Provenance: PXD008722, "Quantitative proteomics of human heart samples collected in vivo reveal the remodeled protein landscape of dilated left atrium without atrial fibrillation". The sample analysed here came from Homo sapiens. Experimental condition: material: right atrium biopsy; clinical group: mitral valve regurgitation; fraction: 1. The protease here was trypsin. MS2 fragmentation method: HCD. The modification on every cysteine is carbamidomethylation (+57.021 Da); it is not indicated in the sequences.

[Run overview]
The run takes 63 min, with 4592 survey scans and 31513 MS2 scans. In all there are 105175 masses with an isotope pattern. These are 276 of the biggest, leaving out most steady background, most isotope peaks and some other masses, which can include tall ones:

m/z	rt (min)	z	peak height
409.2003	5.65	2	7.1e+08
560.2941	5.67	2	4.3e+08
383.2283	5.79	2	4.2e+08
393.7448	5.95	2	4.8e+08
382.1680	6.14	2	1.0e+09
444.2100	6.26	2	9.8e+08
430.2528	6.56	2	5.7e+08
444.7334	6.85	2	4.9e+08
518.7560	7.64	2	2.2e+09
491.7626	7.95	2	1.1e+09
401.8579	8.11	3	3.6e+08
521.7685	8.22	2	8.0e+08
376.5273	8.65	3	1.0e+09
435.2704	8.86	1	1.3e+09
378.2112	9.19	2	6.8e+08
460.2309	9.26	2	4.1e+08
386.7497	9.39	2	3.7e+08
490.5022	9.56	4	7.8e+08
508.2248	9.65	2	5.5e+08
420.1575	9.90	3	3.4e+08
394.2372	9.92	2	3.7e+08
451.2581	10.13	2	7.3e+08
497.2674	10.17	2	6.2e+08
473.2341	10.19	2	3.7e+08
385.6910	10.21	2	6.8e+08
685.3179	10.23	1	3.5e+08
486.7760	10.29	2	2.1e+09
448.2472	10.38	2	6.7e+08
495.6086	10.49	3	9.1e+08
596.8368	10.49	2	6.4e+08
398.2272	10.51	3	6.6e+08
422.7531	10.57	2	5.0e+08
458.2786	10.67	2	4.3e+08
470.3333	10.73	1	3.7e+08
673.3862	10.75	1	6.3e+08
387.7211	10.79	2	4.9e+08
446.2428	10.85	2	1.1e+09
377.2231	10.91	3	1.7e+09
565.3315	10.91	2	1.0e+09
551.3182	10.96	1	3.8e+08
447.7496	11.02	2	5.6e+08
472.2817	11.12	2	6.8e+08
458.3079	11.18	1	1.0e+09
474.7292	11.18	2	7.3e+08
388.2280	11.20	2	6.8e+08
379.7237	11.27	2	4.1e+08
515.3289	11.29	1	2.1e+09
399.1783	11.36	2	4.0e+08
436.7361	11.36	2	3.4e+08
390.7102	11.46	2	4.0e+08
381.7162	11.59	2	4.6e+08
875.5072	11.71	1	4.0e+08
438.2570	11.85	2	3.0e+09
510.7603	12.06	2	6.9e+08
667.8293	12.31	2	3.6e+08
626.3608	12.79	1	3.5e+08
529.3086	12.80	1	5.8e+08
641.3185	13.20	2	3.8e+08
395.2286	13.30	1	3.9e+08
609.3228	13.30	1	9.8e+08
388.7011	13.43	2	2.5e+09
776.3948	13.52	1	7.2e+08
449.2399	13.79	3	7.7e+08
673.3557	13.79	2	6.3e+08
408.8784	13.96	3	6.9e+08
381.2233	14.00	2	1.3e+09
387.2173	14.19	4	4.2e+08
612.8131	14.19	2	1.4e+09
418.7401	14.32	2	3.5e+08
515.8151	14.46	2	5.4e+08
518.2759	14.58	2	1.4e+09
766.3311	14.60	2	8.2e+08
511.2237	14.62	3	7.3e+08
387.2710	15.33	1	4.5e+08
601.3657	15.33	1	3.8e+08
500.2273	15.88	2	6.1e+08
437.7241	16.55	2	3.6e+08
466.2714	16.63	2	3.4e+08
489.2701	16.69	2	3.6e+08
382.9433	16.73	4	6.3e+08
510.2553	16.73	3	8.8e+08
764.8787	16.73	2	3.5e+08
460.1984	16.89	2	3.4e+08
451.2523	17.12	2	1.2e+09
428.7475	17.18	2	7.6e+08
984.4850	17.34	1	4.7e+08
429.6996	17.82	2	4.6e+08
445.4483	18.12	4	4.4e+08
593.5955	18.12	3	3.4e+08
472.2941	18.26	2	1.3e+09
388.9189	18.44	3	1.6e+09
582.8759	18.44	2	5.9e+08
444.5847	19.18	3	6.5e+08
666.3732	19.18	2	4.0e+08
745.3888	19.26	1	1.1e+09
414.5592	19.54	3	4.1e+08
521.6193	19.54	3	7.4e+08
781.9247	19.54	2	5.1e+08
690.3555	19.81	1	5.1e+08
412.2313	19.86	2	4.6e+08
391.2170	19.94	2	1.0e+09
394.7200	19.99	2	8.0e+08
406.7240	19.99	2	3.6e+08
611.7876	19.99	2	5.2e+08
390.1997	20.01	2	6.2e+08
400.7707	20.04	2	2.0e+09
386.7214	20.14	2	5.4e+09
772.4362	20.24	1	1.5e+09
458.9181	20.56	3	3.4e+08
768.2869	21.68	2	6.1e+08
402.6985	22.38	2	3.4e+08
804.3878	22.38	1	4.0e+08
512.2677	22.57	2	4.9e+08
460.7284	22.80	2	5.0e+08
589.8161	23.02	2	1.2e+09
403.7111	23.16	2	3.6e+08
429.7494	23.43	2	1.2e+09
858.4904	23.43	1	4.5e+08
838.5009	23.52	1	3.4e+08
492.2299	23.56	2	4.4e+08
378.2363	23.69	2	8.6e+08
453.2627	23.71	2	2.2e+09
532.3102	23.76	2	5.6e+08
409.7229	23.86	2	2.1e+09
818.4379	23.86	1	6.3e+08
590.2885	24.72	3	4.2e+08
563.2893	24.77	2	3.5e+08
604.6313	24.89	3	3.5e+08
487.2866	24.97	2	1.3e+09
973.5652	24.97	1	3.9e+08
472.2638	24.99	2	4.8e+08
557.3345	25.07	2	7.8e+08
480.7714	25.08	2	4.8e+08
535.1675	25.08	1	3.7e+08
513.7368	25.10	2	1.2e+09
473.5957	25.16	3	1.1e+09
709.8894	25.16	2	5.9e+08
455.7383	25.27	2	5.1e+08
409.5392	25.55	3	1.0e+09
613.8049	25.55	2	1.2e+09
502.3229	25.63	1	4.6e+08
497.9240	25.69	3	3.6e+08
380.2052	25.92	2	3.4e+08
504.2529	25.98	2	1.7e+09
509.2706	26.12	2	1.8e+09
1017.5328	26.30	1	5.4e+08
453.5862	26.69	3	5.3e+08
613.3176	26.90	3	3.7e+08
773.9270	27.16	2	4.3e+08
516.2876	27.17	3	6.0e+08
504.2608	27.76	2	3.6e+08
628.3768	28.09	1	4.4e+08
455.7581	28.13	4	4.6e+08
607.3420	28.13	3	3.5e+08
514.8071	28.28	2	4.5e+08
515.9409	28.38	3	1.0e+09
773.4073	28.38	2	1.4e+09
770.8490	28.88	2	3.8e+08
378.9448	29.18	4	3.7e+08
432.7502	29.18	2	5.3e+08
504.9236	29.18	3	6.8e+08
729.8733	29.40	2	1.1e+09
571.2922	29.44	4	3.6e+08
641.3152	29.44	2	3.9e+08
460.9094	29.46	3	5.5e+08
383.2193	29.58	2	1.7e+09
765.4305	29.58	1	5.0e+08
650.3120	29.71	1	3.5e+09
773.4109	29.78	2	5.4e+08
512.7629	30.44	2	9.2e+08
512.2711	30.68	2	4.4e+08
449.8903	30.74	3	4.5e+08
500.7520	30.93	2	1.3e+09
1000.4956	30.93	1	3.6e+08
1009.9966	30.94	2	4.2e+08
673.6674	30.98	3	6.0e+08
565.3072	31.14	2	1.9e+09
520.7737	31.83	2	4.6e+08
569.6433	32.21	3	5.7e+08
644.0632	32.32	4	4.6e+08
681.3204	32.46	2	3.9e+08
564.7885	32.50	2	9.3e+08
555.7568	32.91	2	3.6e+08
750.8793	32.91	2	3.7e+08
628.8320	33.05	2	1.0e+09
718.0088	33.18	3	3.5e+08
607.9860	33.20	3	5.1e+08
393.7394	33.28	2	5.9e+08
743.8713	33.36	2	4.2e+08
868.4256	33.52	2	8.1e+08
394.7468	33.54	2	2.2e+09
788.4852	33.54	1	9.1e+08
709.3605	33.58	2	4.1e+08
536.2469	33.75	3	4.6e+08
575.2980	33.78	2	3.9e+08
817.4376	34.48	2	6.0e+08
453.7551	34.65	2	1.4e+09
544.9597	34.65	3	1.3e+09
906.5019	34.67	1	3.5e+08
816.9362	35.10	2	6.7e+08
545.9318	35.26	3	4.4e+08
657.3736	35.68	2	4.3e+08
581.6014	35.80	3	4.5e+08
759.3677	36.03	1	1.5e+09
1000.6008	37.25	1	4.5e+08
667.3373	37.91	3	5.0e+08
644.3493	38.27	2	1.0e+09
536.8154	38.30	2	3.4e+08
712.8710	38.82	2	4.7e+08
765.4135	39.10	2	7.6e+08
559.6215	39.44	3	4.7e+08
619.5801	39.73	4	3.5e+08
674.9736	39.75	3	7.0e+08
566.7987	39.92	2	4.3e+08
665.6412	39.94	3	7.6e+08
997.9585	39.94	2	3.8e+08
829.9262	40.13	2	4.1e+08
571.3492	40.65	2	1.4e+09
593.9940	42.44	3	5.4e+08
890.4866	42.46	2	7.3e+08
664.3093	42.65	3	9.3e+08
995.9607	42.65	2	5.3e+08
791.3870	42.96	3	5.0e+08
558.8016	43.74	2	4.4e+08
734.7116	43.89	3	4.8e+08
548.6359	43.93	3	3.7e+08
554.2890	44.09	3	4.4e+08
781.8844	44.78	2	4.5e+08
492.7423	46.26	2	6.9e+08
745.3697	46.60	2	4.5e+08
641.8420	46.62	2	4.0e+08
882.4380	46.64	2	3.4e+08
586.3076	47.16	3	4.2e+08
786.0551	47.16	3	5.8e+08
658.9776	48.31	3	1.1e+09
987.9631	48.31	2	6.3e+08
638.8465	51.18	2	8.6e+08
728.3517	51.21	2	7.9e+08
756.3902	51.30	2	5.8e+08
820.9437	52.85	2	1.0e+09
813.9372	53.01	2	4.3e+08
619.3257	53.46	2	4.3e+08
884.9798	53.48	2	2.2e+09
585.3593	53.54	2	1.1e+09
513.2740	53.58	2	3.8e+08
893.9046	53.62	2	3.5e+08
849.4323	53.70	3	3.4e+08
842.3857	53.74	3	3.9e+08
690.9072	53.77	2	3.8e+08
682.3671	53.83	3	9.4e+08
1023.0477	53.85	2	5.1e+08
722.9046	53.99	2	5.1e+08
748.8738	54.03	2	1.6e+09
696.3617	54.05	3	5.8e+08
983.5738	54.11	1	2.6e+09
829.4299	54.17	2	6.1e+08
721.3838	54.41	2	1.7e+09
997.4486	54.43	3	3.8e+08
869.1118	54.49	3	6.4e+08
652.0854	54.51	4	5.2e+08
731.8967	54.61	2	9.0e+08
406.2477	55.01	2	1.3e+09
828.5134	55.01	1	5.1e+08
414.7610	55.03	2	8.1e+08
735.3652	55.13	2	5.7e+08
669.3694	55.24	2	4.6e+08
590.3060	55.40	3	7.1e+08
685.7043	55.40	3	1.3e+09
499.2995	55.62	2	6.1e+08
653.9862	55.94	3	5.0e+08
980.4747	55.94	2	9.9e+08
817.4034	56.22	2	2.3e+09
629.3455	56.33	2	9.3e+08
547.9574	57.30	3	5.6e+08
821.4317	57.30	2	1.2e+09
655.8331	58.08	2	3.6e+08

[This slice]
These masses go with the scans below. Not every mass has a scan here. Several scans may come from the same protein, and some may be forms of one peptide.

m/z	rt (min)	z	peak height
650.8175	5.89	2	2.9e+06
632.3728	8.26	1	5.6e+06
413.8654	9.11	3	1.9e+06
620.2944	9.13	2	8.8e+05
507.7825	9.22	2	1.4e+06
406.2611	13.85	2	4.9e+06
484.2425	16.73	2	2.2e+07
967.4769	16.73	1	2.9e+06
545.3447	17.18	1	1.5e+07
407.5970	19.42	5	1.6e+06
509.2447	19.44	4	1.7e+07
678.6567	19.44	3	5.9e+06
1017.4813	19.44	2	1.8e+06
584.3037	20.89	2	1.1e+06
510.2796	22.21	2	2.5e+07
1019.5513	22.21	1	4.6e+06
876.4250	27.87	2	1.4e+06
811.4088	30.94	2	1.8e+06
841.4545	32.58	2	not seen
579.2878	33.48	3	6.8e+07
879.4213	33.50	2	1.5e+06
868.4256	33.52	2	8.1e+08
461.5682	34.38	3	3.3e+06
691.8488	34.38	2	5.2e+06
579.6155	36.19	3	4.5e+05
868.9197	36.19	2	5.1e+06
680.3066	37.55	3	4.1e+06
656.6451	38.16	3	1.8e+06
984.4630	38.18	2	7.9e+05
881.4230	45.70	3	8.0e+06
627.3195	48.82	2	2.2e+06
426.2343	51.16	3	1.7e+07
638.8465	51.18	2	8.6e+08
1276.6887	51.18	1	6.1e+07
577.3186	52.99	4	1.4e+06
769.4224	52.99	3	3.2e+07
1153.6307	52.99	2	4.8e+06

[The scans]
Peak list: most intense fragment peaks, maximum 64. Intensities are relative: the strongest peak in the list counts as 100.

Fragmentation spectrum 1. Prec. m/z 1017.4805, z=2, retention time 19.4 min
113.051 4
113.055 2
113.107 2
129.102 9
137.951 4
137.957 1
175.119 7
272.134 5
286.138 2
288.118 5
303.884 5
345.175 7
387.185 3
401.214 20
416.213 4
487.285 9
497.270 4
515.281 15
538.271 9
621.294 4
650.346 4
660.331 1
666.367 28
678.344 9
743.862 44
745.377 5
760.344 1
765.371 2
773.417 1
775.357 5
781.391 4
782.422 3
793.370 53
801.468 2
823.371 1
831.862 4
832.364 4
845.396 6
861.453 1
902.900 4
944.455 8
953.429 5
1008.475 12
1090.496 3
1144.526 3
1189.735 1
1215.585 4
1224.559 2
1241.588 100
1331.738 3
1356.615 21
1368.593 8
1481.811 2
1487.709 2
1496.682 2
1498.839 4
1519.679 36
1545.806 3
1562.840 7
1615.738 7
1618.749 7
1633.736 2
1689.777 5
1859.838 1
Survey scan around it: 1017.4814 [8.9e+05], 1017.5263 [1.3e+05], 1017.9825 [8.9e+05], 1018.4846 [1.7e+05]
Peaks accounted for: y1 175.119 | y3 401.214 | y4 538.271 | y5 666.367 | y6 781.391 | y7 944.455 | y9 1144.526 | y10 1241.588 | y10^2 621.294 | y11 1356.615 | y12 1519.679 | y12^2 760.344 | y13 1618.749 | y14 1689.777 | y14^2 845.396 | y15^2 902.900 | y16^2 953.429 | b3 345.175 | b4 416.213 | b5 515.281 | b6 678.344 | b7 793.370 | b10 1090.496 | b12 1368.593 | b13 1496.682 | b14 1633.736 | b16 1859.838 | y10-NH3 1224.559 | b5-H2O 497.270 | b6-H2O 660.331 | b7-H2O 775.357 | b14-H2O 1615.738 | a5 487.285 | a6 650.346 | a7 765.371 | precursor-H2O^2 1008.475 | int(DAV) 286.138 | int(TDA) 288.118 | int(TDAV) 387.185
Leading candidate: KTDAVYDPAEYDKHPER - 99%

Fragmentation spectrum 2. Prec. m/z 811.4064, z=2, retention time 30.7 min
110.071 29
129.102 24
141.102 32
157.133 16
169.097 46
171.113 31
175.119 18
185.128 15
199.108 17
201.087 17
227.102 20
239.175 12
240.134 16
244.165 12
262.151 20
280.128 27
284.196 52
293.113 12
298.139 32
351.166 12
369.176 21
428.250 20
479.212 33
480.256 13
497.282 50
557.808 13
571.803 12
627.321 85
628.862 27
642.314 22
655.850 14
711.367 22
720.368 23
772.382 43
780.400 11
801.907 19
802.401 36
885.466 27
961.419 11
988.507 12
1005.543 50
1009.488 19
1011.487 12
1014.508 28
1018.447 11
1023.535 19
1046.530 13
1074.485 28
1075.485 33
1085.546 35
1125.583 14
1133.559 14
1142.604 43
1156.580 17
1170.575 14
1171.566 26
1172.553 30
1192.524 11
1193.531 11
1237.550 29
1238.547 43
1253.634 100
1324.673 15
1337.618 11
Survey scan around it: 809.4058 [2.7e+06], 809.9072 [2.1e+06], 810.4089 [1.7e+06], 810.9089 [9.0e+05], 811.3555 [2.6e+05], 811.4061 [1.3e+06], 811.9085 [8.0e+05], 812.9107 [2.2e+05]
Peaks accounted for: y2 244.165 | y4 428.250 | y8 772.382 | y9 885.466 | y10 1014.508 | y11 1085.546 | y12 1156.580 | y13 1253.634 | y13^2 627.321 | y14 1324.673 | y15^2 711.367 | b2 201.087 | b3 298.139 | b4 369.176 | y1-H2O 129.102 | b3-H2O 280.128 | b4-H2O 351.166 | precursor-H2O^2 802.401 | int(APA) 240.134
Leading candidate: EAPAPAAELGESAPSPK - 99%

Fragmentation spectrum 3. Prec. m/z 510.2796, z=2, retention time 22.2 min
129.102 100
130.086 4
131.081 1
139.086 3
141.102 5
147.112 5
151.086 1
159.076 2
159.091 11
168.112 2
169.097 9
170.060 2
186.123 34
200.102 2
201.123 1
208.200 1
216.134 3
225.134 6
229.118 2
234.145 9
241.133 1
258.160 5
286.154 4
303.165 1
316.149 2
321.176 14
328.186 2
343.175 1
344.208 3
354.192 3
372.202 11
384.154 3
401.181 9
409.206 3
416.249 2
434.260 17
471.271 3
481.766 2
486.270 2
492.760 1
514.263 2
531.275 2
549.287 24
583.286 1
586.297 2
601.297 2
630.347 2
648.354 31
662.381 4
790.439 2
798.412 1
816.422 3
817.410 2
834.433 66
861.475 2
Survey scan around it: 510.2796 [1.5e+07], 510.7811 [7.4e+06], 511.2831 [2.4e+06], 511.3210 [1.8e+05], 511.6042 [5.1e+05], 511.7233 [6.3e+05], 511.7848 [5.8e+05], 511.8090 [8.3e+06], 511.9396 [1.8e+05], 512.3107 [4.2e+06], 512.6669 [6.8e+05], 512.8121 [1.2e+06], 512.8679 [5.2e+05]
Peaks accounted for: y1 147.112 | y2 234.145 | y3 321.176 | y4 434.260 | y5 549.287 | y6 648.354 | y7 834.433 | y8^2 481.766 | b2 186.123 | b3 372.202 | b4 471.271 | b5 586.297 | y1-H2O 129.102 | y1-NH3 130.086 | y2-H2O 216.134 | y3-H2O 303.165 | y4-H2O 416.249 | y5-H2O 531.275 | y6-H2O 630.347 | y7-H2O 816.422 | y7-NH3 817.410 | y7-NH3^2 409.206 | b2-H2O 168.112 | b2-NH3 169.097 | b3-H2O 354.192 | a3 344.208 | int(LS) 201.123 | int(DL) 229.118 | int(WV-CO) 258.160 | int(WV) 286.154 | int(DLS) 316.149 | int(VDL) 328.186 | int(WVD) 401.181 | int(WVDL) 514.263 | Imm-W 159.091
Leading candidate: GKWVDLSSK - 99%

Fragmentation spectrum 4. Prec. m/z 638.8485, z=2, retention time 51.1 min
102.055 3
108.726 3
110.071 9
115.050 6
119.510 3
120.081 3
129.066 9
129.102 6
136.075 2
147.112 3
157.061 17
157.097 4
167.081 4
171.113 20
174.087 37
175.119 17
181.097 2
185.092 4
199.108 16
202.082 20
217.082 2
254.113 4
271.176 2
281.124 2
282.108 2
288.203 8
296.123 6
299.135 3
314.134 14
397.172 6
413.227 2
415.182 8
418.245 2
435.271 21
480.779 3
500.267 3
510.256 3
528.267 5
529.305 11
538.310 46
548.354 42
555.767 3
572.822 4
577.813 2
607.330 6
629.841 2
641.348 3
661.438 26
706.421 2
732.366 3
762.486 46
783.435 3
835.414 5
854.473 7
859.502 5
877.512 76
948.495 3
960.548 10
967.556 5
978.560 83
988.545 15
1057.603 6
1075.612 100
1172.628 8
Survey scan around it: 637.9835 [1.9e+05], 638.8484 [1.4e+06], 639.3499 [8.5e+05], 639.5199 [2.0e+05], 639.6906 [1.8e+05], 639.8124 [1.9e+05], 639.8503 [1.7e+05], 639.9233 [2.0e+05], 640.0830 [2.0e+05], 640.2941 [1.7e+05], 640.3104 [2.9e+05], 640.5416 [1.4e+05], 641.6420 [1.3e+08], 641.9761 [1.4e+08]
Peaks accounted for: y1 175.119 | y2 288.203 | y3 435.271 | y4 548.354 | y5 661.438 | y6 762.486 | y7 877.512 | y8 978.560 | y9 1075.612 | y9^2 538.310 | b2 202.082 | b3 299.135 | y2-NH3 271.176 | y3-NH3 418.245 | y7-H2O 859.502 | y8-H2O 960.548 | y8-H2O^2 480.779 | y9-H2O 1057.603 | y9-H2O^2 529.305 | y10-H2O^2 572.822 | b3-H2O 281.124 | b3-NH3 282.108 | a2 174.087 | precursor-H2O^2 629.841 | int(SP-CO) 157.097 | int(SP-H2O) 167.081 | int(PT-CO) 171.113 | int(PT-H2O) 181.097 | int(SP) 185.092 | int(PT) 199.108 | int(TD) 217.082 | int(PTD-H2O) 296.123 | int(PTD) 314.134 | int(PTDT) 415.182 | int(PTDTI) 528.267 | int(PTDTIL) 641.348 | Imm-F 120.081
Leading candidate: NSPTDTILFIR - 99%

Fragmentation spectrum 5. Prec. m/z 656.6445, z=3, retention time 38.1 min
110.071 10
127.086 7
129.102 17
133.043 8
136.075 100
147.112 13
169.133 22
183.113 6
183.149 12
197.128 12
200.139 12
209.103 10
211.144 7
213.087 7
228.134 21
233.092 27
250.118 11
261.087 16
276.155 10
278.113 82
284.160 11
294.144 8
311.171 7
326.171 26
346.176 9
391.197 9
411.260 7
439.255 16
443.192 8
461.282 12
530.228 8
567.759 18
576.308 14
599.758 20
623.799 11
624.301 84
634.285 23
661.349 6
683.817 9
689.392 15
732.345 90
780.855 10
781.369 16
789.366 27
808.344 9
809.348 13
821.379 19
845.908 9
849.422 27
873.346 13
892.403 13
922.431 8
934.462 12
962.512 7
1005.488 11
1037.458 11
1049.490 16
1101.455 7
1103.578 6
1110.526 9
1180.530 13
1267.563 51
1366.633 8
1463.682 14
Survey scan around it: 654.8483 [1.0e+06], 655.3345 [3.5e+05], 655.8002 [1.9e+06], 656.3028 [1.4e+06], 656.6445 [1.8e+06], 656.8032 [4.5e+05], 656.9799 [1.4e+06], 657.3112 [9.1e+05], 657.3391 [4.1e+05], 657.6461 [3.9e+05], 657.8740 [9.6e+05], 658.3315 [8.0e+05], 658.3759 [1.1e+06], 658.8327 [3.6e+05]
Peaks accounted for: y1 147.112 | y2 276.155 | y5 661.349 | y6 821.379 | y7 934.462 | y8 1049.490 | y9 1180.530 | y10 1267.563 | y10^2 634.285 | y11 1366.633 | y11^2 683.817 | y12 1463.682 | y12^2 732.345 | y13^2 789.366 | y14^2 845.908 | b2 278.113 | b3 391.197 | y1-H2O 129.102 | y13-NH3^2 780.855 | b2-NH3 261.087 | a2 250.118 | int(PV-CO) 169.133 | int(PV) 197.128 | int(NI-CO) 200.139 | int(NI) 228.134 | int(PVS) 284.160 | int(NPV) 311.171 | int(PVSMD) 530.228 | Imm-C(cam) 133.043 | Imm-Y 136.075
Leading candidate: YNINPVSMDICKQEEK - 99%

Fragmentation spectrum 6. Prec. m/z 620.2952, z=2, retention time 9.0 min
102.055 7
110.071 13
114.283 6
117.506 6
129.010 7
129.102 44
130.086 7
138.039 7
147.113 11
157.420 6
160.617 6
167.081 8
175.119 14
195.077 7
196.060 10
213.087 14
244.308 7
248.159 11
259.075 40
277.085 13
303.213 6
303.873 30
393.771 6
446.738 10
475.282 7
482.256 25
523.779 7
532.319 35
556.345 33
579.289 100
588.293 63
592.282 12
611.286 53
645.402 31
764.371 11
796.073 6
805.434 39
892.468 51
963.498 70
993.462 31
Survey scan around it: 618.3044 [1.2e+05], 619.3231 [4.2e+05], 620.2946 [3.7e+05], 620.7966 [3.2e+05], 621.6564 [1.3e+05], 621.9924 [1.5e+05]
Peaks accounted for: y1 147.113 | y2 303.213 | y4 532.319 | y5 645.402 | y6 805.434 | y7 892.468 | y7^2 446.738 | y8 963.498 | y8^2 482.256 | b2 277.085 | y1-H2O 129.102 | y1-NH3 130.086 | b2-CH4SO 213.087 | b2-H2O 259.075 | a1 102.055 | precursor-CH4SO^2 588.293 | precursor-H2O^2 611.286
Leading candidate: EM[Oxidation]ASCITQRK - 99%

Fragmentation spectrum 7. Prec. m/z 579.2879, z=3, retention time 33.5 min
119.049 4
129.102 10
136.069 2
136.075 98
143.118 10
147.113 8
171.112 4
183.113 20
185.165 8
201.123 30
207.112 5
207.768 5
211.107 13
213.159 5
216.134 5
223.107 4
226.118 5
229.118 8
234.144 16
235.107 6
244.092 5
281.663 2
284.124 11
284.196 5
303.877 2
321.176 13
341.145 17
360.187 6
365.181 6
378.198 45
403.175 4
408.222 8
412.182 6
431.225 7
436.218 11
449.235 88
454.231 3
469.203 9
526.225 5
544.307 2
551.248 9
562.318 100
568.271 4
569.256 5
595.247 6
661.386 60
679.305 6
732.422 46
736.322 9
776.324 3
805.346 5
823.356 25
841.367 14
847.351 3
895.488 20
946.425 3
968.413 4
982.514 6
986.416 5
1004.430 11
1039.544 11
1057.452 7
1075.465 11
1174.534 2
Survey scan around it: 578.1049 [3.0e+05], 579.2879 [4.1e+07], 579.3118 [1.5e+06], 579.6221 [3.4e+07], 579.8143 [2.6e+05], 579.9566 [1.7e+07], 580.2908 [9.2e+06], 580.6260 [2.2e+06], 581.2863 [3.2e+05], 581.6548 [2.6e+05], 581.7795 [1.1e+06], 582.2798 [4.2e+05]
Peaks accounted for: y1 147.113 | y2 234.144 | y3 321.176 | y4 378.198 | y5 449.235 | y6 562.318 | y6^2 281.663 | y7 661.386 | y8 732.422 | y9 895.488 | y10 982.514 | y11 1039.544 | b2 229.118 | b5 454.231 | b6 569.256 | b9 841.367 | b10 1004.430 | b11 1075.465 | b12 1174.534 | y1-H2O 129.102 | y2-H2O 216.134 | y4-H2O 360.187 | y5-H2O 431.225 | y6-H2O 544.307 | b2-H2O 211.107 | b4-H2O 365.181 | b5-H2O 436.218 | b6-H2O 551.248 | b7-H2O 679.305 | b8-H2O 736.322 | b9-H2O 823.356 | b10-H2O 986.416 | b11-H2O 1057.452 | a2 201.123 | int(AV-CO) 143.118 | int(AV) 171.112 | int(VI-CO) 185.165 | int(YA-CO) 207.112 | int(VI) 213.159 | int(GPA) 226.118 | int(YA) 235.107 | int(DQ) 244.092 | int(PAD) 284.124 | int(AVI) 284.196 | int(GPAD) 341.145 | int(PADQ) 412.182 | int(PADQG) 469.203 | Imm-Y 136.075
Leading candidate: EVGPADQGSYAVIAGSSK - 99%

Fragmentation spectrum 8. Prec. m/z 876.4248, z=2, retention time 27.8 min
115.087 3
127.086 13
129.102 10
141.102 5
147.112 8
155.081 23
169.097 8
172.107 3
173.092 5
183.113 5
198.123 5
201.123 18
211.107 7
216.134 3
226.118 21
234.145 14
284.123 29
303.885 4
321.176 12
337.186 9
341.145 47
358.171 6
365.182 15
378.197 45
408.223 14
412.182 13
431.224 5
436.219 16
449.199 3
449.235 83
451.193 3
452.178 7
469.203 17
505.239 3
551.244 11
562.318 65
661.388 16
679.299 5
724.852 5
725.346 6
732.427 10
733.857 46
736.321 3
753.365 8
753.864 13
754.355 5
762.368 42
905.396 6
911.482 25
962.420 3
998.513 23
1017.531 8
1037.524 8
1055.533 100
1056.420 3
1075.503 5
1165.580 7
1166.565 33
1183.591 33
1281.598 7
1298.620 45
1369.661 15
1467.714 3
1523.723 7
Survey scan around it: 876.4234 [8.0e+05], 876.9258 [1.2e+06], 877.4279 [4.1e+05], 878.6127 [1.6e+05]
Peaks accounted for: nothing assigned
Leading candidate: unknown

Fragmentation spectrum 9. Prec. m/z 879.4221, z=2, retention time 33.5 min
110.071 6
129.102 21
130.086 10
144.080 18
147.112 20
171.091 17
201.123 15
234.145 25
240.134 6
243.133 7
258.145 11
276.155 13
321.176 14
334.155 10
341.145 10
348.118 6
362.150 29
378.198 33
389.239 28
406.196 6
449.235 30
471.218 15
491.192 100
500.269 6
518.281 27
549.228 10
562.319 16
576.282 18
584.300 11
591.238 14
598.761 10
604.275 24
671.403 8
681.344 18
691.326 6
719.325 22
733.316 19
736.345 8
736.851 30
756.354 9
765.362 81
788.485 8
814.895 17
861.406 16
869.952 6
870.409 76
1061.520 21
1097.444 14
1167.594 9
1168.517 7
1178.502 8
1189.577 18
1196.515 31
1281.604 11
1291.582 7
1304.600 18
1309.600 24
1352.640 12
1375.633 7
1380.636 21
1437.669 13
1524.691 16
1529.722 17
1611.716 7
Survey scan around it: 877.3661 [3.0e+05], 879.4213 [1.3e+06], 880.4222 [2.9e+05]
Relative to scan 7, this peptide measures about 21.99 Da heavier. The peaks in common include that scan's y1, y2, y3, y4, y5 and y6. Moved by the same mass: scan 7's b6 to 591.238, b11 to 1097.444, b12 to 1196.515.
Peaks accounted for: y1 147.112 | y2 234.145 | y3 321.176 | y4 378.198 | y5 449.235 | y6 562.319 | y12 1167.594 | y12^2 584.300 | y13 1304.600 | y14 1375.633 | y15^2 736.851 | y16 1529.722 | y16^2 765.362 | y17^2 814.895 | b6 591.238 | b11 1097.444 | b12 1196.515 | b13 1309.600 | b14 1380.636 | b15 1437.669 | b16 1524.691 | b17 1611.716 | y1-H2O 129.102 | y1-NH3 130.086 | y16-H2O^2 756.354 | b12-H2O 1178.502 | b13-H2O 1291.582 | a2 201.123 | a3 258.145 | a12 1168.517 | a13 1281.604 | a14 1352.640 | precursor-H2O^2 870.409
Leading candidate: EVGPADQGSYAVIAGSSK with a sodium ion in place of a proton (+21.982 Da) (unlocalised) - 90%

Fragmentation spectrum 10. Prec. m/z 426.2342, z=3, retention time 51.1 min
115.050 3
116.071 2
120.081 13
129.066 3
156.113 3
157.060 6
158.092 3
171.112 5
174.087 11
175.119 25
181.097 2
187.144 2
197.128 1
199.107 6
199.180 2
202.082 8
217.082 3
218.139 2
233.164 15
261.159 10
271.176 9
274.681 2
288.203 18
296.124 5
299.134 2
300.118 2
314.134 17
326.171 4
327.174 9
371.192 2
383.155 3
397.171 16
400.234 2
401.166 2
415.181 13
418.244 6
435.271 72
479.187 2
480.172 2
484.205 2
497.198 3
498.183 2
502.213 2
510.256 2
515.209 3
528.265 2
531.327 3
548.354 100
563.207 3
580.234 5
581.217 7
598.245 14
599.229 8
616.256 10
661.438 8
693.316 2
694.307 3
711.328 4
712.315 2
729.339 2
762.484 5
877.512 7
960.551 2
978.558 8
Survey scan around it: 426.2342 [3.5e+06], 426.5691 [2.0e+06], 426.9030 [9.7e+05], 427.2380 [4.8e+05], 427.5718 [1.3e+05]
Same neutral mass as scan 4, in a different charge state and at about the same time. The peaks in common include scan 4's y1, y2, y3, y4, y5, y6, y7 and y8.
Peaks accounted for: y1 175.119 | y2 288.203 | y3 435.271 | y3^2 218.139 | y4 548.354 | y4^2 274.681 | y5 661.438 | y6 762.484 | y7 877.512 | y8 978.558 | b2 202.082 | b3 299.134 | b5 515.209 | b6 616.256 | b7 729.339 | y1-NH3 158.092 | y2-NH3 271.176 | y3-NH3 418.244 | y4-NH3 531.327 | y8-H2O 960.551 | b4-NH3 383.155 | b5-H2O 497.198 | b5-NH3 498.183 | b6-H2O 598.245 | b6-NH3 599.229 | b7-H2O 711.328 | b7-NH3 712.315 | a2 174.087 | int(PT-CO) 171.112 | int(PT-H2O) 181.097 | int(PT) 199.107 | int(TD) 217.082 | int(LF-CO) 233.164 | int(LF) 261.159 | int(PTD-H2O) 296.124 | int(PTD) 314.134 | int(SPTD) 401.166 | int(PTDT) 415.181 | int(PTDTI) 528.265 | Imm-F 120.081
Leading candidate: NSPTDTILFIR - 99%

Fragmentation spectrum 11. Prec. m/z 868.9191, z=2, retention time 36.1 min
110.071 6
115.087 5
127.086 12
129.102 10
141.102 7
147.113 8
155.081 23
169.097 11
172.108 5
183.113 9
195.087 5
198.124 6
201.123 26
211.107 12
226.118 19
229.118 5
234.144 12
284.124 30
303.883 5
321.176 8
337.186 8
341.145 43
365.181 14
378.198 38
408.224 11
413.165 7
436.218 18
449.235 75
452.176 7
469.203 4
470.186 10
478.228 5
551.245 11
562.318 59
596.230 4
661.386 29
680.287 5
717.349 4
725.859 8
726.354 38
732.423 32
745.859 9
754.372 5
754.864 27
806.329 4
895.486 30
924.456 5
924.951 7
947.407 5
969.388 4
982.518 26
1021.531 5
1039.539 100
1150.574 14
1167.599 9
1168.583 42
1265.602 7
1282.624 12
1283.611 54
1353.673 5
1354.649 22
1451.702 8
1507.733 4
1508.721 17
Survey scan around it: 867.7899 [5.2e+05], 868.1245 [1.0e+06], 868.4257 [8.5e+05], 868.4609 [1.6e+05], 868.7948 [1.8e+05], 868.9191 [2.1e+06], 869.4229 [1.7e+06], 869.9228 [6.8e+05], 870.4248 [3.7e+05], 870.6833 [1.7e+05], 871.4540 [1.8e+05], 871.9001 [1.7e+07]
Relative to scan 7, this peptide measures about 0.98 Da heavier. The peaks in common include scan 7's y4, y5, y6, y7, y8, y9, y10 and y11.
Peaks accounted for: y1 147.113 | y2 234.144 | y3 321.176 | y4 378.198 | y5 449.235 | y6 562.318 | y7 661.386 | y8 732.423 | y9 895.486 | y10 982.518 | y11 1039.539 | y12 1168.583 | y13 1283.611 | y14 1354.649 | y15 1451.702 | y15^2 726.354 | y16 1508.721 | y16^2 754.864 | b2 229.118 | y1-H2O 129.102 | y11-H2O 1021.531 | y12-H2O 1150.574 | y13-H2O 1265.602 | y15-H2O^2 717.349 | y16-H2O^2 745.859 | b2-H2O 211.107 | b4-H2O 365.181 | b5-H2O 436.218 | b6-H2O 551.245 | b7-H2O 680.287 | a2 201.123 | int(GP-CO) 127.086 | int(PA-CO) 141.102 | int(GP) 155.081 | int(PA) 169.097 | int(GPA) 226.118 | int(PAD) 284.124 | int(GPAD) 341.145 | int(PADQ[Deamidated]) 413.165 | int(PADQ[Deamidated]G) 470.186
Leading candidate: EVGPADQ[Deamidated]GSYAVIAGSSK - 99%

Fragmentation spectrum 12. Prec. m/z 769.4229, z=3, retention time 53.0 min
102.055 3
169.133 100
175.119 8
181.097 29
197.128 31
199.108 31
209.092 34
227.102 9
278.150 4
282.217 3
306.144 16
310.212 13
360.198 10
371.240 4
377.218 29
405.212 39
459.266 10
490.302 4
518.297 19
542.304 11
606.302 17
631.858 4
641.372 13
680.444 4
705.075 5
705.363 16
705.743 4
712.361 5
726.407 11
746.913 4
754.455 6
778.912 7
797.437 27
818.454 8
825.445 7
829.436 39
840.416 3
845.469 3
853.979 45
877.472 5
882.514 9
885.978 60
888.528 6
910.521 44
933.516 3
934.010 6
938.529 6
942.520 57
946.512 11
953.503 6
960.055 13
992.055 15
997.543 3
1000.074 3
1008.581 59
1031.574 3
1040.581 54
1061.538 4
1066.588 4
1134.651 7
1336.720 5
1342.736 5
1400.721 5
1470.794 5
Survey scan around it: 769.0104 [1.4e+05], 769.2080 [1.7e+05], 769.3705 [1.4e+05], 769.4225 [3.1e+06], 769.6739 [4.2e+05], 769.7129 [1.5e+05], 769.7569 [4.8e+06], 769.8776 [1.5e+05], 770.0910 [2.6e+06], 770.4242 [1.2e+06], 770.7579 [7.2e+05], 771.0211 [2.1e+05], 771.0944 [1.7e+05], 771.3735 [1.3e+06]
Peaks accounted for: y1 175.119 | y3 360.198 | y4 459.266 | y5 606.302 | y6 705.363 | y7 818.454 | y8 946.512 | y9 1061.538 | y12 1400.721 | y13^2 778.912 | y14^2 829.436 | y15^2 885.978 | y16^2 942.520 | y17^2 992.055 | y18^2 1040.581 | y19^3 726.407 | b2 227.102 | y5-CH4SO 542.304 | y6-CH4SO 641.372 | y7-CH4SO 754.455 | y8-CH4SO 882.514 | y9-CH4SO 997.543 | y12-CH4SO 1336.720 | y13-CH4SO^2 746.913 | y14-CH4SO^2 797.437 | y15-CH4SO^2 853.979 | y15-NH3^2 877.472 | y16-CH4SO^2 910.521 | y16-H2O^2 933.516 | y16-NH3^2 934.010 | y17-CH4SO^2 960.055 | y18-CH4SO^2 1008.581 | y18-H2O^2 1031.574 | b2-H2O 209.092 | b3-H2O 306.144 | b4-H2O 405.212 | b5-H2O 518.297 | b8-H2O 888.528 | b12-H2O 1342.736 | b13-H2O 1470.794 | a1 102.055 | a2 199.108 | int(PV-CO) 169.133 | int(PV) 197.128 | int(PVL) 310.212 | int(ITR) 371.240 | int(PVLITR) 680.444
Leading candidate: EPPVLITRPLEDQLVM[Oxidation]VGQR - 99%

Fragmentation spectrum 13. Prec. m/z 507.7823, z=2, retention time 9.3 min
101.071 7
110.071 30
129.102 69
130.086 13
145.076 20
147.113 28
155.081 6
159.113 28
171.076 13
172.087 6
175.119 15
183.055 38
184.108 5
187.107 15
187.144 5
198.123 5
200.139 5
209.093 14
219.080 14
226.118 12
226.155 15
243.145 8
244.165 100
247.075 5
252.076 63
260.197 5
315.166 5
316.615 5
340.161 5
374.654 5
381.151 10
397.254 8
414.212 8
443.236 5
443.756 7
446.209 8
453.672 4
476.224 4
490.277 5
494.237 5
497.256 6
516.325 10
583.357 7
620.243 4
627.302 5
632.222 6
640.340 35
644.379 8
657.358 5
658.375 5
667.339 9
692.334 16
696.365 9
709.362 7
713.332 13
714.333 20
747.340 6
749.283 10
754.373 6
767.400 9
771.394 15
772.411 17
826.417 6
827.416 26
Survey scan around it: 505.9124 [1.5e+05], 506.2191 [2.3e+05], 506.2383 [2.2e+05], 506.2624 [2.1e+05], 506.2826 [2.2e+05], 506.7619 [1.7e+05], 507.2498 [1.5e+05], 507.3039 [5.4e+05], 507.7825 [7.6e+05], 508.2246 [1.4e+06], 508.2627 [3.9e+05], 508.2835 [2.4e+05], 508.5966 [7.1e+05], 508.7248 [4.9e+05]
Peaks accounted for: y1 147.113 | y2 244.165 | y6 658.375 | y7 772.411 | b2 243.145 | b7 771.394 | y1-H2O 129.102 | y1-NH3 130.086 | y2-H2O 226.155 | b2-NH3 226.118 | b3-NH3 340.161 | b7-NH3 754.373 | int(NSI) 315.166
Leading candidate: NKNSIVDPK - 99%

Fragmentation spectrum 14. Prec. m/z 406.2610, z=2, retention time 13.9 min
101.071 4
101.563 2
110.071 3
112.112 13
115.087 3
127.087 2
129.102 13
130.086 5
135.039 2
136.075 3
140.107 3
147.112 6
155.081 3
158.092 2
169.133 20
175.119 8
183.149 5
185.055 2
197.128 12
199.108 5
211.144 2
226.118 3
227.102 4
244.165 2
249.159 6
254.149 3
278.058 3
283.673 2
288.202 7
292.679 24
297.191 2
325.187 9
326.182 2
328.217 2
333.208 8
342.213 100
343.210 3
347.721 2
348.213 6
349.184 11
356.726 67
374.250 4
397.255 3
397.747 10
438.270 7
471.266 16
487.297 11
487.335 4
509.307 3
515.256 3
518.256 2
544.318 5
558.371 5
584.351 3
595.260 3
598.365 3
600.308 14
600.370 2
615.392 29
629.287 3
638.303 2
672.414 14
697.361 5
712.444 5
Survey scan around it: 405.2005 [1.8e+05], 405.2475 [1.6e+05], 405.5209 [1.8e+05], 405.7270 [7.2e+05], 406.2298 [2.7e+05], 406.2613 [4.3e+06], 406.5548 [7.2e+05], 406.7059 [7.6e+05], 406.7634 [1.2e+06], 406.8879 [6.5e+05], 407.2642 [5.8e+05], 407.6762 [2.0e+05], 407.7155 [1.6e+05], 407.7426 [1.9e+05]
Peaks accounted for: y1 175.119 | y3 374.250 | y4 487.335 | y5 615.392 | y6 712.444 | y6^2 356.726 | b2 197.128 | b3 325.187 | b4 438.270 | y1-NH3 158.092 | y5-NH3 598.365 | y6-NH3^2 348.213 | a2 169.133 | a3 297.191 | precursor-H2O^2 397.255 | precursor-NH3^2 397.747 | Imm-Q 101.071
Leading candidate: VPQLKAR - 95%

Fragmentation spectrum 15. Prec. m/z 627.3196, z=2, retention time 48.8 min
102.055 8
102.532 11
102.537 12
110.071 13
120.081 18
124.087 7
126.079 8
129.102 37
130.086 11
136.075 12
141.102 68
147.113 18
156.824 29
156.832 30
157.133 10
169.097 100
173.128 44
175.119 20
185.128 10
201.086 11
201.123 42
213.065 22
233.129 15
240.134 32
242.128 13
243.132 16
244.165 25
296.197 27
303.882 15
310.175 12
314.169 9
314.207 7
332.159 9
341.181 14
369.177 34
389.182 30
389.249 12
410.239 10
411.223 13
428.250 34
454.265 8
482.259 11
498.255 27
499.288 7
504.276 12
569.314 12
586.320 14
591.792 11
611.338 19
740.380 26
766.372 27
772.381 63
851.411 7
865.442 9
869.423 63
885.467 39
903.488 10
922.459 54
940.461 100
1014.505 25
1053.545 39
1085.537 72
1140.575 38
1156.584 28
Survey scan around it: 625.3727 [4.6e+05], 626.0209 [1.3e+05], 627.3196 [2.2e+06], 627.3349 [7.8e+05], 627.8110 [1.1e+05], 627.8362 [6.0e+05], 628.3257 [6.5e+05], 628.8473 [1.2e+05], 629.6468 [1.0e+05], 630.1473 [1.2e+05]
Against scan 2, the neutral mass is about 368.17 Da lighter. Recurring here: that scan's y2, y4, y8, y9, y10, y11 and y12.
Peaks accounted for: y1 147.113 | y2 244.165 | y4 428.250 | y5 499.288 | y6 586.320 | y8 772.381 | y9 885.467 | y10 1014.505 | y11 1085.537 | y12 1156.584 | b2 169.097 | b3 240.134 | b4 369.177 | b5 482.259 | y1-H2O 129.102 | y1-NH3 130.086 | y3-NH3 314.169 | y4-H2O 410.239 | y4-NH3 411.223 | a2 141.102 | a4 341.181 | a5 454.265 | Imm-E 102.055
Leading candidate: PAAELGESAPSPK - 99%

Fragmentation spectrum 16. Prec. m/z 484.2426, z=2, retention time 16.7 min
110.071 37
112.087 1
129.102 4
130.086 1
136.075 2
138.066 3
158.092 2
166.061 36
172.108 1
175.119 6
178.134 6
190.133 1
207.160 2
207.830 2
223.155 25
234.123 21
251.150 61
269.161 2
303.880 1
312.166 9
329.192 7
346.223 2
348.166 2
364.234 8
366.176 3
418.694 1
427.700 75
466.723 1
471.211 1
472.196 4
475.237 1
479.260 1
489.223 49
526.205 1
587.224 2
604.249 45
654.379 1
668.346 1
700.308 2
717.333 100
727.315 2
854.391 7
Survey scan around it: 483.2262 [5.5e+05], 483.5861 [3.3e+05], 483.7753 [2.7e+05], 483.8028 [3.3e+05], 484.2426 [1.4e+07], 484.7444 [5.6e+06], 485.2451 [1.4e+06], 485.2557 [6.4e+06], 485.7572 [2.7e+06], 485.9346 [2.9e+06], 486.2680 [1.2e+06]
Peaks accounted for: y1 175.119 | y3 329.192 | y4 489.223 | y5 604.249 | y6 717.333 | y7 854.391 | y7^2 427.700 | b2 251.150 | b3 364.234 | b4 479.260 | y1-NH3 158.092 | y3-NH3 312.166 | y4-H2O 471.211 | y4-NH3 472.196 | y5-NH3 587.224 | y6-NH3 700.308 | y7-H2O^2 418.694 | b3-H2O 346.223 | a2 223.155 | precursor-H2O^2 475.237 | int(HLD) 366.176 | int(HLDC) 526.205 | Imm-H 110.071 | Imm-R-NH3 112.087
Leading candidate: IHLDCPGR - 99%

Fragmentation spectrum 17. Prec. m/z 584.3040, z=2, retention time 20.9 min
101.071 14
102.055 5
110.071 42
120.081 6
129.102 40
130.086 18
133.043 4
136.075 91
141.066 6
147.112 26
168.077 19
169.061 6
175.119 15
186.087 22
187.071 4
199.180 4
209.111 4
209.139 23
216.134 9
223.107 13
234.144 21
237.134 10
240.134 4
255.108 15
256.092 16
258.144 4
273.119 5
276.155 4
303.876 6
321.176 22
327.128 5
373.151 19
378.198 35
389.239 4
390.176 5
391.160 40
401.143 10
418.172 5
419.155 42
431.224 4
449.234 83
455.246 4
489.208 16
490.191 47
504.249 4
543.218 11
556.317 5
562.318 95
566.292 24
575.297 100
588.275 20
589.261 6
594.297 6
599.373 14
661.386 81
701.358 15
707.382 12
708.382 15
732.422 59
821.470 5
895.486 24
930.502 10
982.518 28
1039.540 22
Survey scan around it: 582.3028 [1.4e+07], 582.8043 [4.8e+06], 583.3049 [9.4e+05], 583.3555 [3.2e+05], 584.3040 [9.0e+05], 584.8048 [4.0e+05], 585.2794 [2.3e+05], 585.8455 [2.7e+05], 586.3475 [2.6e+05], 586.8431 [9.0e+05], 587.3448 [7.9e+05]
Against scan 7, the neutral mass is about 568.25 Da lighter. Shared peaks include that scan's y4, y5, y6, y7, y8, y9, y10 and y11. Shifted by that mass: scan 7's b9 to 273.119 (b3 here).
Peaks accounted for: y1 147.112 | y2 234.144 | y3 321.176 | y4 378.198 | y5 449.234 | y6 562.318 | y7 661.386 | y8 732.422 | y9 895.486 | y10 982.518 | y11 1039.540 | b2 186.087 | b3 273.119 | y1-H2O 129.102 | y1-NH3 130.086 | y2-H2O 216.134 | y5-H2O 431.224 | b2-H2O 168.077 | b2-NH3 169.061 | b3-H2O 255.108 | b3-NH3 256.092 | b4-H2O 418.172 | b4-NH3 419.155 | b5-H2O 489.208 | b5-NH3 490.191 | b6-H2O 588.275 | b6-NH3 589.261 | b7-H2O 701.358 | a1 101.071 | precursor-H2O^2 575.297 | Imm-Y 136.075
Leading candidate: QGSYAVIAGSSK - 99%

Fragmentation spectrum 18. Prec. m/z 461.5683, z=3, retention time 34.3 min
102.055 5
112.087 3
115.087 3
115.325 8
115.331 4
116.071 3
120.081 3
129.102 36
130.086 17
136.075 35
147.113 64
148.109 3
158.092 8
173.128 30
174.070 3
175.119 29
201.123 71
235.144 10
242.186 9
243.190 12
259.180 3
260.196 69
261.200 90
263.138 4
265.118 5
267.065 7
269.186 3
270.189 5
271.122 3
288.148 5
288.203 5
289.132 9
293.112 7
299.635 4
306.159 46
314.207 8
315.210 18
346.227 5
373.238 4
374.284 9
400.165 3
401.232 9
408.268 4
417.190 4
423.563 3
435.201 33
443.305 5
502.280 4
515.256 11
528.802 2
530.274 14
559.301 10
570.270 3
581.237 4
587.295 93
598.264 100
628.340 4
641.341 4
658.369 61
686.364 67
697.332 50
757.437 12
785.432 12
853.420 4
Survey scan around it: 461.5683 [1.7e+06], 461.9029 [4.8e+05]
Peaks accounted for: y1 175.119 | y2 306.159 | y3 435.201 | y4 598.264 | y4^2 299.635 | y5 697.332 | y7 853.420 | b2 288.148 | b3 401.232 | b4 530.274 | b5 587.295 | b6 686.364 | b7 785.432 | y1-NH3 158.092 | y2-NH3 289.132 | y3-H2O 417.190 | y4-NH3 581.237 | b2-NH3 271.122 | b5-NH3 570.270 | a3 373.238 | a4 502.280 | a5 559.301 | a6 658.369 | a7 757.437 | int(VY-CO) 235.144 | int(VY) 263.138 | int(YE-CO) 265.118 | int(YE) 293.112 | Imm-E 102.055 | Imm-R-NH3 112.087 | Imm-Y 136.075
Leading candidate: RMIEGVVYEMR - 99%

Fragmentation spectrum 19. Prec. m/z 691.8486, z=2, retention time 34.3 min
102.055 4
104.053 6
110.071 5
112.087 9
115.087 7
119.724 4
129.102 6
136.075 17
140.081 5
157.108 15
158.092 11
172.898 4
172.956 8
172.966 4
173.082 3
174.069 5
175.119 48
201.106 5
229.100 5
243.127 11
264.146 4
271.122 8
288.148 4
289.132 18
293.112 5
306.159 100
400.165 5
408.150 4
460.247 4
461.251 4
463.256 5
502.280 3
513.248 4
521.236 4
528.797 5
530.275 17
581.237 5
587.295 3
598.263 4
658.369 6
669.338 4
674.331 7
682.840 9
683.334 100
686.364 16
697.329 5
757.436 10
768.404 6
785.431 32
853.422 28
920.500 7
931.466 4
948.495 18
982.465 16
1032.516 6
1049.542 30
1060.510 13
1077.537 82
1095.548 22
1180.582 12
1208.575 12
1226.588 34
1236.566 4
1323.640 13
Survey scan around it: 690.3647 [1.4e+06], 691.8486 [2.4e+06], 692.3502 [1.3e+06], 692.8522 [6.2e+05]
The same neutral mass as scan 18, in a different charge state and at about the same time. Recurring here: scan 18's b5, b6, b7, y1, y2, y4, y5 and y7.
Peaks accounted for: y1 175.119 | y2 306.159 | y4 598.263 | y5 697.329 | y7 853.422 | y8 982.465 | y9 1095.548 | y10 1226.588 | b2 288.148 | b4 530.275 | b5 587.295 | b6 686.364 | b7 785.431 | b8 948.495 | b9 1077.537 | b10 1208.575 | y1-H2O 157.108 | y1-NH3 158.092 | y2-NH3 289.132 | y4-NH3 581.237 | b2-NH3 271.122 | b4-NH3 513.248 | b6-NH3 669.338 | b7-NH3 768.404 | b8-NH3 931.466 | b9-NH3 1060.510 | a4 502.280 | a6 658.369 | a7 757.436 | a8 920.500 | a9 1049.542 | a10 1180.582 | precursor-H2O^2 682.840 | precursor-NH3^2 683.334 | int(YE) 293.112 | Imm-E 102.055 | Imm-M 104.053 | Imm-R-NH3 112.087 | Imm-Y 136.075
Leading candidate: RMIEGVVYEMR - 99%

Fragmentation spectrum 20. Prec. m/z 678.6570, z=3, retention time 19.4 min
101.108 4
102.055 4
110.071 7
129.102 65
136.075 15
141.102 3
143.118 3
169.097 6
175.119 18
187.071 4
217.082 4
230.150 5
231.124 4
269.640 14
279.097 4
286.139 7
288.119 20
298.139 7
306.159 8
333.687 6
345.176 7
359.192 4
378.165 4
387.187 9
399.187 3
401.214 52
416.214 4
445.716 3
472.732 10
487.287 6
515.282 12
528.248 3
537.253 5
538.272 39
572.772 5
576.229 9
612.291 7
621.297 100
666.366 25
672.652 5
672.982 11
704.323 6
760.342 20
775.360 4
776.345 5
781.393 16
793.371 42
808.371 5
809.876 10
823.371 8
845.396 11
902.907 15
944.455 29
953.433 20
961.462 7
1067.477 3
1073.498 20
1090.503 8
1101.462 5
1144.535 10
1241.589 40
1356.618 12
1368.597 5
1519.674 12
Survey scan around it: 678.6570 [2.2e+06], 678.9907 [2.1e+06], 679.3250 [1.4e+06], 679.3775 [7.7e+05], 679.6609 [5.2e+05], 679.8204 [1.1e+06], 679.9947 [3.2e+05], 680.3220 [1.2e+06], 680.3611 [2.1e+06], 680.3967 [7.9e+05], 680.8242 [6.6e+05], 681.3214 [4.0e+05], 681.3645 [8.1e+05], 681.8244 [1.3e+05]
The same neutral mass as scan 1, at another charge and at about the same time. The peaks in common include that scan's y10, y10^2, y11, y12, y12^2, y14^2, y15^2 and y16^2.
Peaks accounted for: y1 175.119 | y3 401.214 | y4 538.272 | y4^2 269.640 | y5 666.366 | y5^2 333.687 | y6 781.393 | y7 944.455 | y7^2 472.732 | y8 1073.498 | y8^2 537.253 | y9 1144.535 | y9^2 572.772 | y10 1241.589 | y10^2 621.297 | y11 1356.618 | y12 1519.674 | y12^2 760.342 | y13^2 809.876 | y14^2 845.396 | y15^2 902.907 | y16^2 953.433 | b2 230.150 | b3 345.176 | b4 416.214 | b5 515.282 | b7 793.371 | b8^2 445.716 | b9 961.462 | b10 1090.503 | b12 1368.597 | y8-H2O^2 528.248 | y10-H2O^2 612.291 | b4-NH3 399.187 | b7-H2O 775.360 | b7-NH3 776.345 | b14-H2O^2 808.371 | a1 101.108 | a5 487.287 | precursor-H2O^3 672.652 | precursor-NH3^3 672.982 | int(PA-CO) 141.102 | int(PA) 169.097 | int(DA) 187.071 | int(TD) 217.082 | int(YD) 279.097 | int(DAV) 286.139 | int(TDA) 288.119 | int(PAE) 298.139 | int(VYD) 378.165 | int(TDAV) 387.187 | int(PAEYD) 576.229 | int(PAEYDK) 704.323 | Imm-E 102.055 | Imm-H 110.071 | Imm-Y 136.075
Leading candidate: KTDAVYDPAEYDKHPER - 99%

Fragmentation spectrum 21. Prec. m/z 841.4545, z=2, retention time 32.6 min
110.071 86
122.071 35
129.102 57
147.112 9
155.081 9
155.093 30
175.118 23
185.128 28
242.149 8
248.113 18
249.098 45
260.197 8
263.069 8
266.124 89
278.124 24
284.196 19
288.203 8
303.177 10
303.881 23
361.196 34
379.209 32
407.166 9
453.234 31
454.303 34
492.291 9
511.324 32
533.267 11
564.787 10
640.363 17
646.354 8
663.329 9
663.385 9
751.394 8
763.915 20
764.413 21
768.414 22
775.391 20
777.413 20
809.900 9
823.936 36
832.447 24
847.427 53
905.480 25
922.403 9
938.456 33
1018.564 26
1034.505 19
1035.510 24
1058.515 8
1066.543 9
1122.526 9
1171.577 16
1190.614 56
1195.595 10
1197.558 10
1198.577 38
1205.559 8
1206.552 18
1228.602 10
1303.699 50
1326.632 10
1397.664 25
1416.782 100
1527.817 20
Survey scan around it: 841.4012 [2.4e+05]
Peaks accounted for: y1 147.112 | y2 260.197 | y4 454.303 | y5 511.324 | y6 640.363 | y7 768.414 | y8 905.480 | y9 1018.564 | y11 1190.614 | y12 1303.699 | y13 1416.782 | b2 266.124 | b3 379.209 | b4 492.291 | b7 777.413 | b10 1171.577 | b11 1228.602 | b12^2 663.329 | y1-H2O 129.102 | y7-NH3 751.394 | y14-NH3 1527.817 | y14-H2O^2 763.915 | y14-NH3^2 764.413 | b2-H2O 248.113 | b2-NH3 249.098 | b3-H2O 361.196 | precursor-H2O^2 832.447 | int(GP) 155.081 | int(QL) 242.149 | int(LLG) 284.196 | Imm-H 110.071
Leading candidate: HQLLGDLHQEGPPLK - 99%

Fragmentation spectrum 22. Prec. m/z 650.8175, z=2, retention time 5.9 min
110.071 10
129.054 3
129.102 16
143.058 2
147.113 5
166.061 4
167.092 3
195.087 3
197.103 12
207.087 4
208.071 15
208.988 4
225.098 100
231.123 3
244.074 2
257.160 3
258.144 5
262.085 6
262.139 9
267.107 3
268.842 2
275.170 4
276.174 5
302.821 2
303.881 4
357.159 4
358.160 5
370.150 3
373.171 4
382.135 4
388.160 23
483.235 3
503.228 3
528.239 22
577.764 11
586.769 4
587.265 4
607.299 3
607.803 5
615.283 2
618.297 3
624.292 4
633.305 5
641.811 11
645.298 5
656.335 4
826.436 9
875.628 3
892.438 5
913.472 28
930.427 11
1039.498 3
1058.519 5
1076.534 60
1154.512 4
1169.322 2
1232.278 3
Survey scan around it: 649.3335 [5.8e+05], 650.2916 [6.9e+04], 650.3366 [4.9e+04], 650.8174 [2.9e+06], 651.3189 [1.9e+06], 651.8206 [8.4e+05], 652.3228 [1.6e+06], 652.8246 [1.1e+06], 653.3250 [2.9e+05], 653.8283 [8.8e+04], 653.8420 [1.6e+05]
Peaks accounted for: y1 147.113 | y2 262.139 | y4 528.239 | y5 656.335 | y7 826.436 | y8 913.472 | y9 1076.534 | y10^2 607.299 | b2 225.098 | b3 388.160 | b6 645.298 | b9 1039.498 | b10 1154.512 | b10^2 577.764 | y1-H2O 129.102 | y3-H2O 373.171 | y9-H2O 1058.519 | b2-H2O 207.087 | b3-H2O 370.150 | b8-H2O 892.438 | a2 197.103 | precursor-H2O^2 641.811 | int(SGL) 258.144 | int(HE) 267.107 | int(HED) 382.135 | Imm-H 110.071 | y10^2 iso1 607.803
Leading candidate: SHYSGLKHEDK - 99%

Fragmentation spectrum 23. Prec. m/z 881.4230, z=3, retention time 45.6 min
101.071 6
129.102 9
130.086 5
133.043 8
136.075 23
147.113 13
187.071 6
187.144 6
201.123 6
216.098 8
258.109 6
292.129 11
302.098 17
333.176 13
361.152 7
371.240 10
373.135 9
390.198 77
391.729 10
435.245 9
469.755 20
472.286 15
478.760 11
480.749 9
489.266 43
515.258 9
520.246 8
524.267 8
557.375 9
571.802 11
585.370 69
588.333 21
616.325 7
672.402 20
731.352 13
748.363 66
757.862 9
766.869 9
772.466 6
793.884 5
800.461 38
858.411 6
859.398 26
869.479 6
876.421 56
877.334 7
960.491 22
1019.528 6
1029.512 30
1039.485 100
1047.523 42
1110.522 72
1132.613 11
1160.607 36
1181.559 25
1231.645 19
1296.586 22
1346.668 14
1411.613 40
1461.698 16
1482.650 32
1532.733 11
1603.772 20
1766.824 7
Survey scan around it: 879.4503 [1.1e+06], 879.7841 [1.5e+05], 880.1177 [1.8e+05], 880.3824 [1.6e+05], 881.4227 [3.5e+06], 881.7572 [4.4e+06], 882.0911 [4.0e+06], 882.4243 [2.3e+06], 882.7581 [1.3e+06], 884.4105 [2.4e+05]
Peaks accounted for: y1 147.113 | y3 333.176 | y4 390.198 | y5 489.266 | y6 588.333 | y7 748.363 | y8 876.421 | y9 1039.485 | y9^2 520.246 | y10 1110.522 | y11 1181.559 | y12 1296.586 | y13 1411.613 | y14 1482.650 | b3 371.240 | b4 472.286 | b5 585.370 | b6 672.402 | b7 800.461 | b8 960.491 | b8^2 480.749 | b9 1047.523 | b9^2 524.267 | b10 1160.607 | b11 1231.645 | b11^2 616.325 | b12 1346.668 | b13 1461.698 | b13^2 731.352 | b14 1532.733 | b14^2 766.869 | b15 1603.772 | b16 1766.824 | y1-H2O 129.102 | y1-NH3 130.086 | y8-H2O 858.411 | y8-NH3 859.398 | b7-H2O^2 391.729 | b9-H2O 1029.512 | b9-H2O^2 515.258 | b10-H2O^2 571.802 | b14-H2O^2 757.862 | a5 557.375 | a7 772.466 | a9 1019.528 | a10 1132.613 | int(AD) 187.071 | int(IS) 201.123 | int(SQ) 216.098 | int(DAA) 258.109 | int(YQ) 292.129 | int(ADD) 302.098 | int(CSL) 361.152 | int(ADDA) 373.135 | Imm-Q 101.071 | Imm-C(cam) 133.043 | Imm-Y 136.075
Leading candidate: RTLTISQCSLADDAAYQCVVGGEK - 99%

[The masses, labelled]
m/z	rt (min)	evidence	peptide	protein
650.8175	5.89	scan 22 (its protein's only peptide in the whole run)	SHYSGLKHEDK	SERBP1 (rests on one peptide)
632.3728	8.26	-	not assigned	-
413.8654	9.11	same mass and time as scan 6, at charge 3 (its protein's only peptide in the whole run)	EM[Oxidation]ASCITQRK	TSR2 (rests on one peptide)
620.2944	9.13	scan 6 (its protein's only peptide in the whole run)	EM[Oxidation]ASCITQRK	TSR2 (rests on one peptide)
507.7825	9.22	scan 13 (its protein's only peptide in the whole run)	NKNSIVDPK	PLCD1 (rests on one peptide)
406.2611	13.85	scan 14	VPQLKAR	MAPT
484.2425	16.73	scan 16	IHLDCPGR	MYBPC3
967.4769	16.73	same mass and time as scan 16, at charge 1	IHLDCPGR	MYBPC3
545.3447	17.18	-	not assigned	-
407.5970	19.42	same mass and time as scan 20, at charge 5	KTDAVYDPAEYDKHPER	AASS
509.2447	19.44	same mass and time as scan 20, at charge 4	KTDAVYDPAEYDKHPER	AASS
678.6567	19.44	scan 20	KTDAVYDPAEYDKHPER	AASS
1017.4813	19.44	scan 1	KTDAVYDPAEYDKHPER	AASS
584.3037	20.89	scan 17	QGSYAVIAGSSK	MYBPC3
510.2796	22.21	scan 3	GKWVDLSSK	MYBPC3
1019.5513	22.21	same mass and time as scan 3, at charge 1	GKWVDLSSK	MYBPC3
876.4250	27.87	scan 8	not assigned	-
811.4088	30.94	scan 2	EAPAPAAELGESAPSPK	MYBPC3
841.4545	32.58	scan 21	HQLLGDLHQEGPPLK	MAPT
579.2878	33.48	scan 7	EVGPADQGSYAVIAGSSK	MYBPC3
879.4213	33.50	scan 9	EVGPADQGSYAVIAGSSK, carrying a sodium ion in place of a proton (+21.982 Da) at an undetermined site	MYBPC3
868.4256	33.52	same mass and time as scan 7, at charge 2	EVGPADQGSYAVIAGSSK	MYBPC3
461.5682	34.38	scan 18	RMIEGVVYEMR	MYBPC3
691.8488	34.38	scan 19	RMIEGVVYEMR	MYBPC3
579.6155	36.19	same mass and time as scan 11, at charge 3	EVGPADQ[Deamidated]GSYAVIAGSSK	MYBPC3
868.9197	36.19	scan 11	EVGPADQ[Deamidated]GSYAVIAGSSK	MYBPC3
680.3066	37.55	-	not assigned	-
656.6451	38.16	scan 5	YNINPVSMDICKQEEK	AASS
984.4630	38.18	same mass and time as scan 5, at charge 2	YNINPVSMDICKQEEK	AASS
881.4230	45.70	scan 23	RTLTISQCSLADDAAYQCVVGGEK	MYBPC3
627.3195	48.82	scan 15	PAAELGESAPSPK	MYBPC3
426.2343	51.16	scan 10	NSPTDTILFIR	MYBPC3
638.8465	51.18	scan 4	NSPTDTILFIR	MYBPC3
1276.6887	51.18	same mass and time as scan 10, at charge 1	NSPTDTILFIR	MYBPC3
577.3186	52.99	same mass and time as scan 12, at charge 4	EPPVLITRPLEDQLVM[Oxidation]VGQR	MYBPC3
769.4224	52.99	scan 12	EPPVLITRPLEDQLVM[Oxidation]VGQR	MYBPC3
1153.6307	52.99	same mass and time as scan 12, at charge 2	EPPVLITRPLEDQLVM[Oxidation]VGQR	MYBPC3

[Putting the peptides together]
- Scans 1, 5 and 20: 2 peptides of Alpha-aminoadipic semialdehyde synthase, mitochondrial (AASS, Q9UDR5). These scans cover residues 274-290 and 524-539 of its 926 residues.
- Scans 2, 3, 4, 7, 9, 10, 11, 12, 15, 16, 17, 18, 19 and 23: 10 peptides of Myosin-binding protein C, cardiac-type (MYBPC3, Q14896). These scans cover residues 70-87, 119-135, 194-202, 419-442, 451-470, 647-654, 835-845 and 1023-1033 of its 1274 residues.
- Scans 14 and 21: 2 peptides of Microtubule-associated protein tau (MAPT, P10636). These scans cover residues 190-204 and 371-377 of its 758 residues.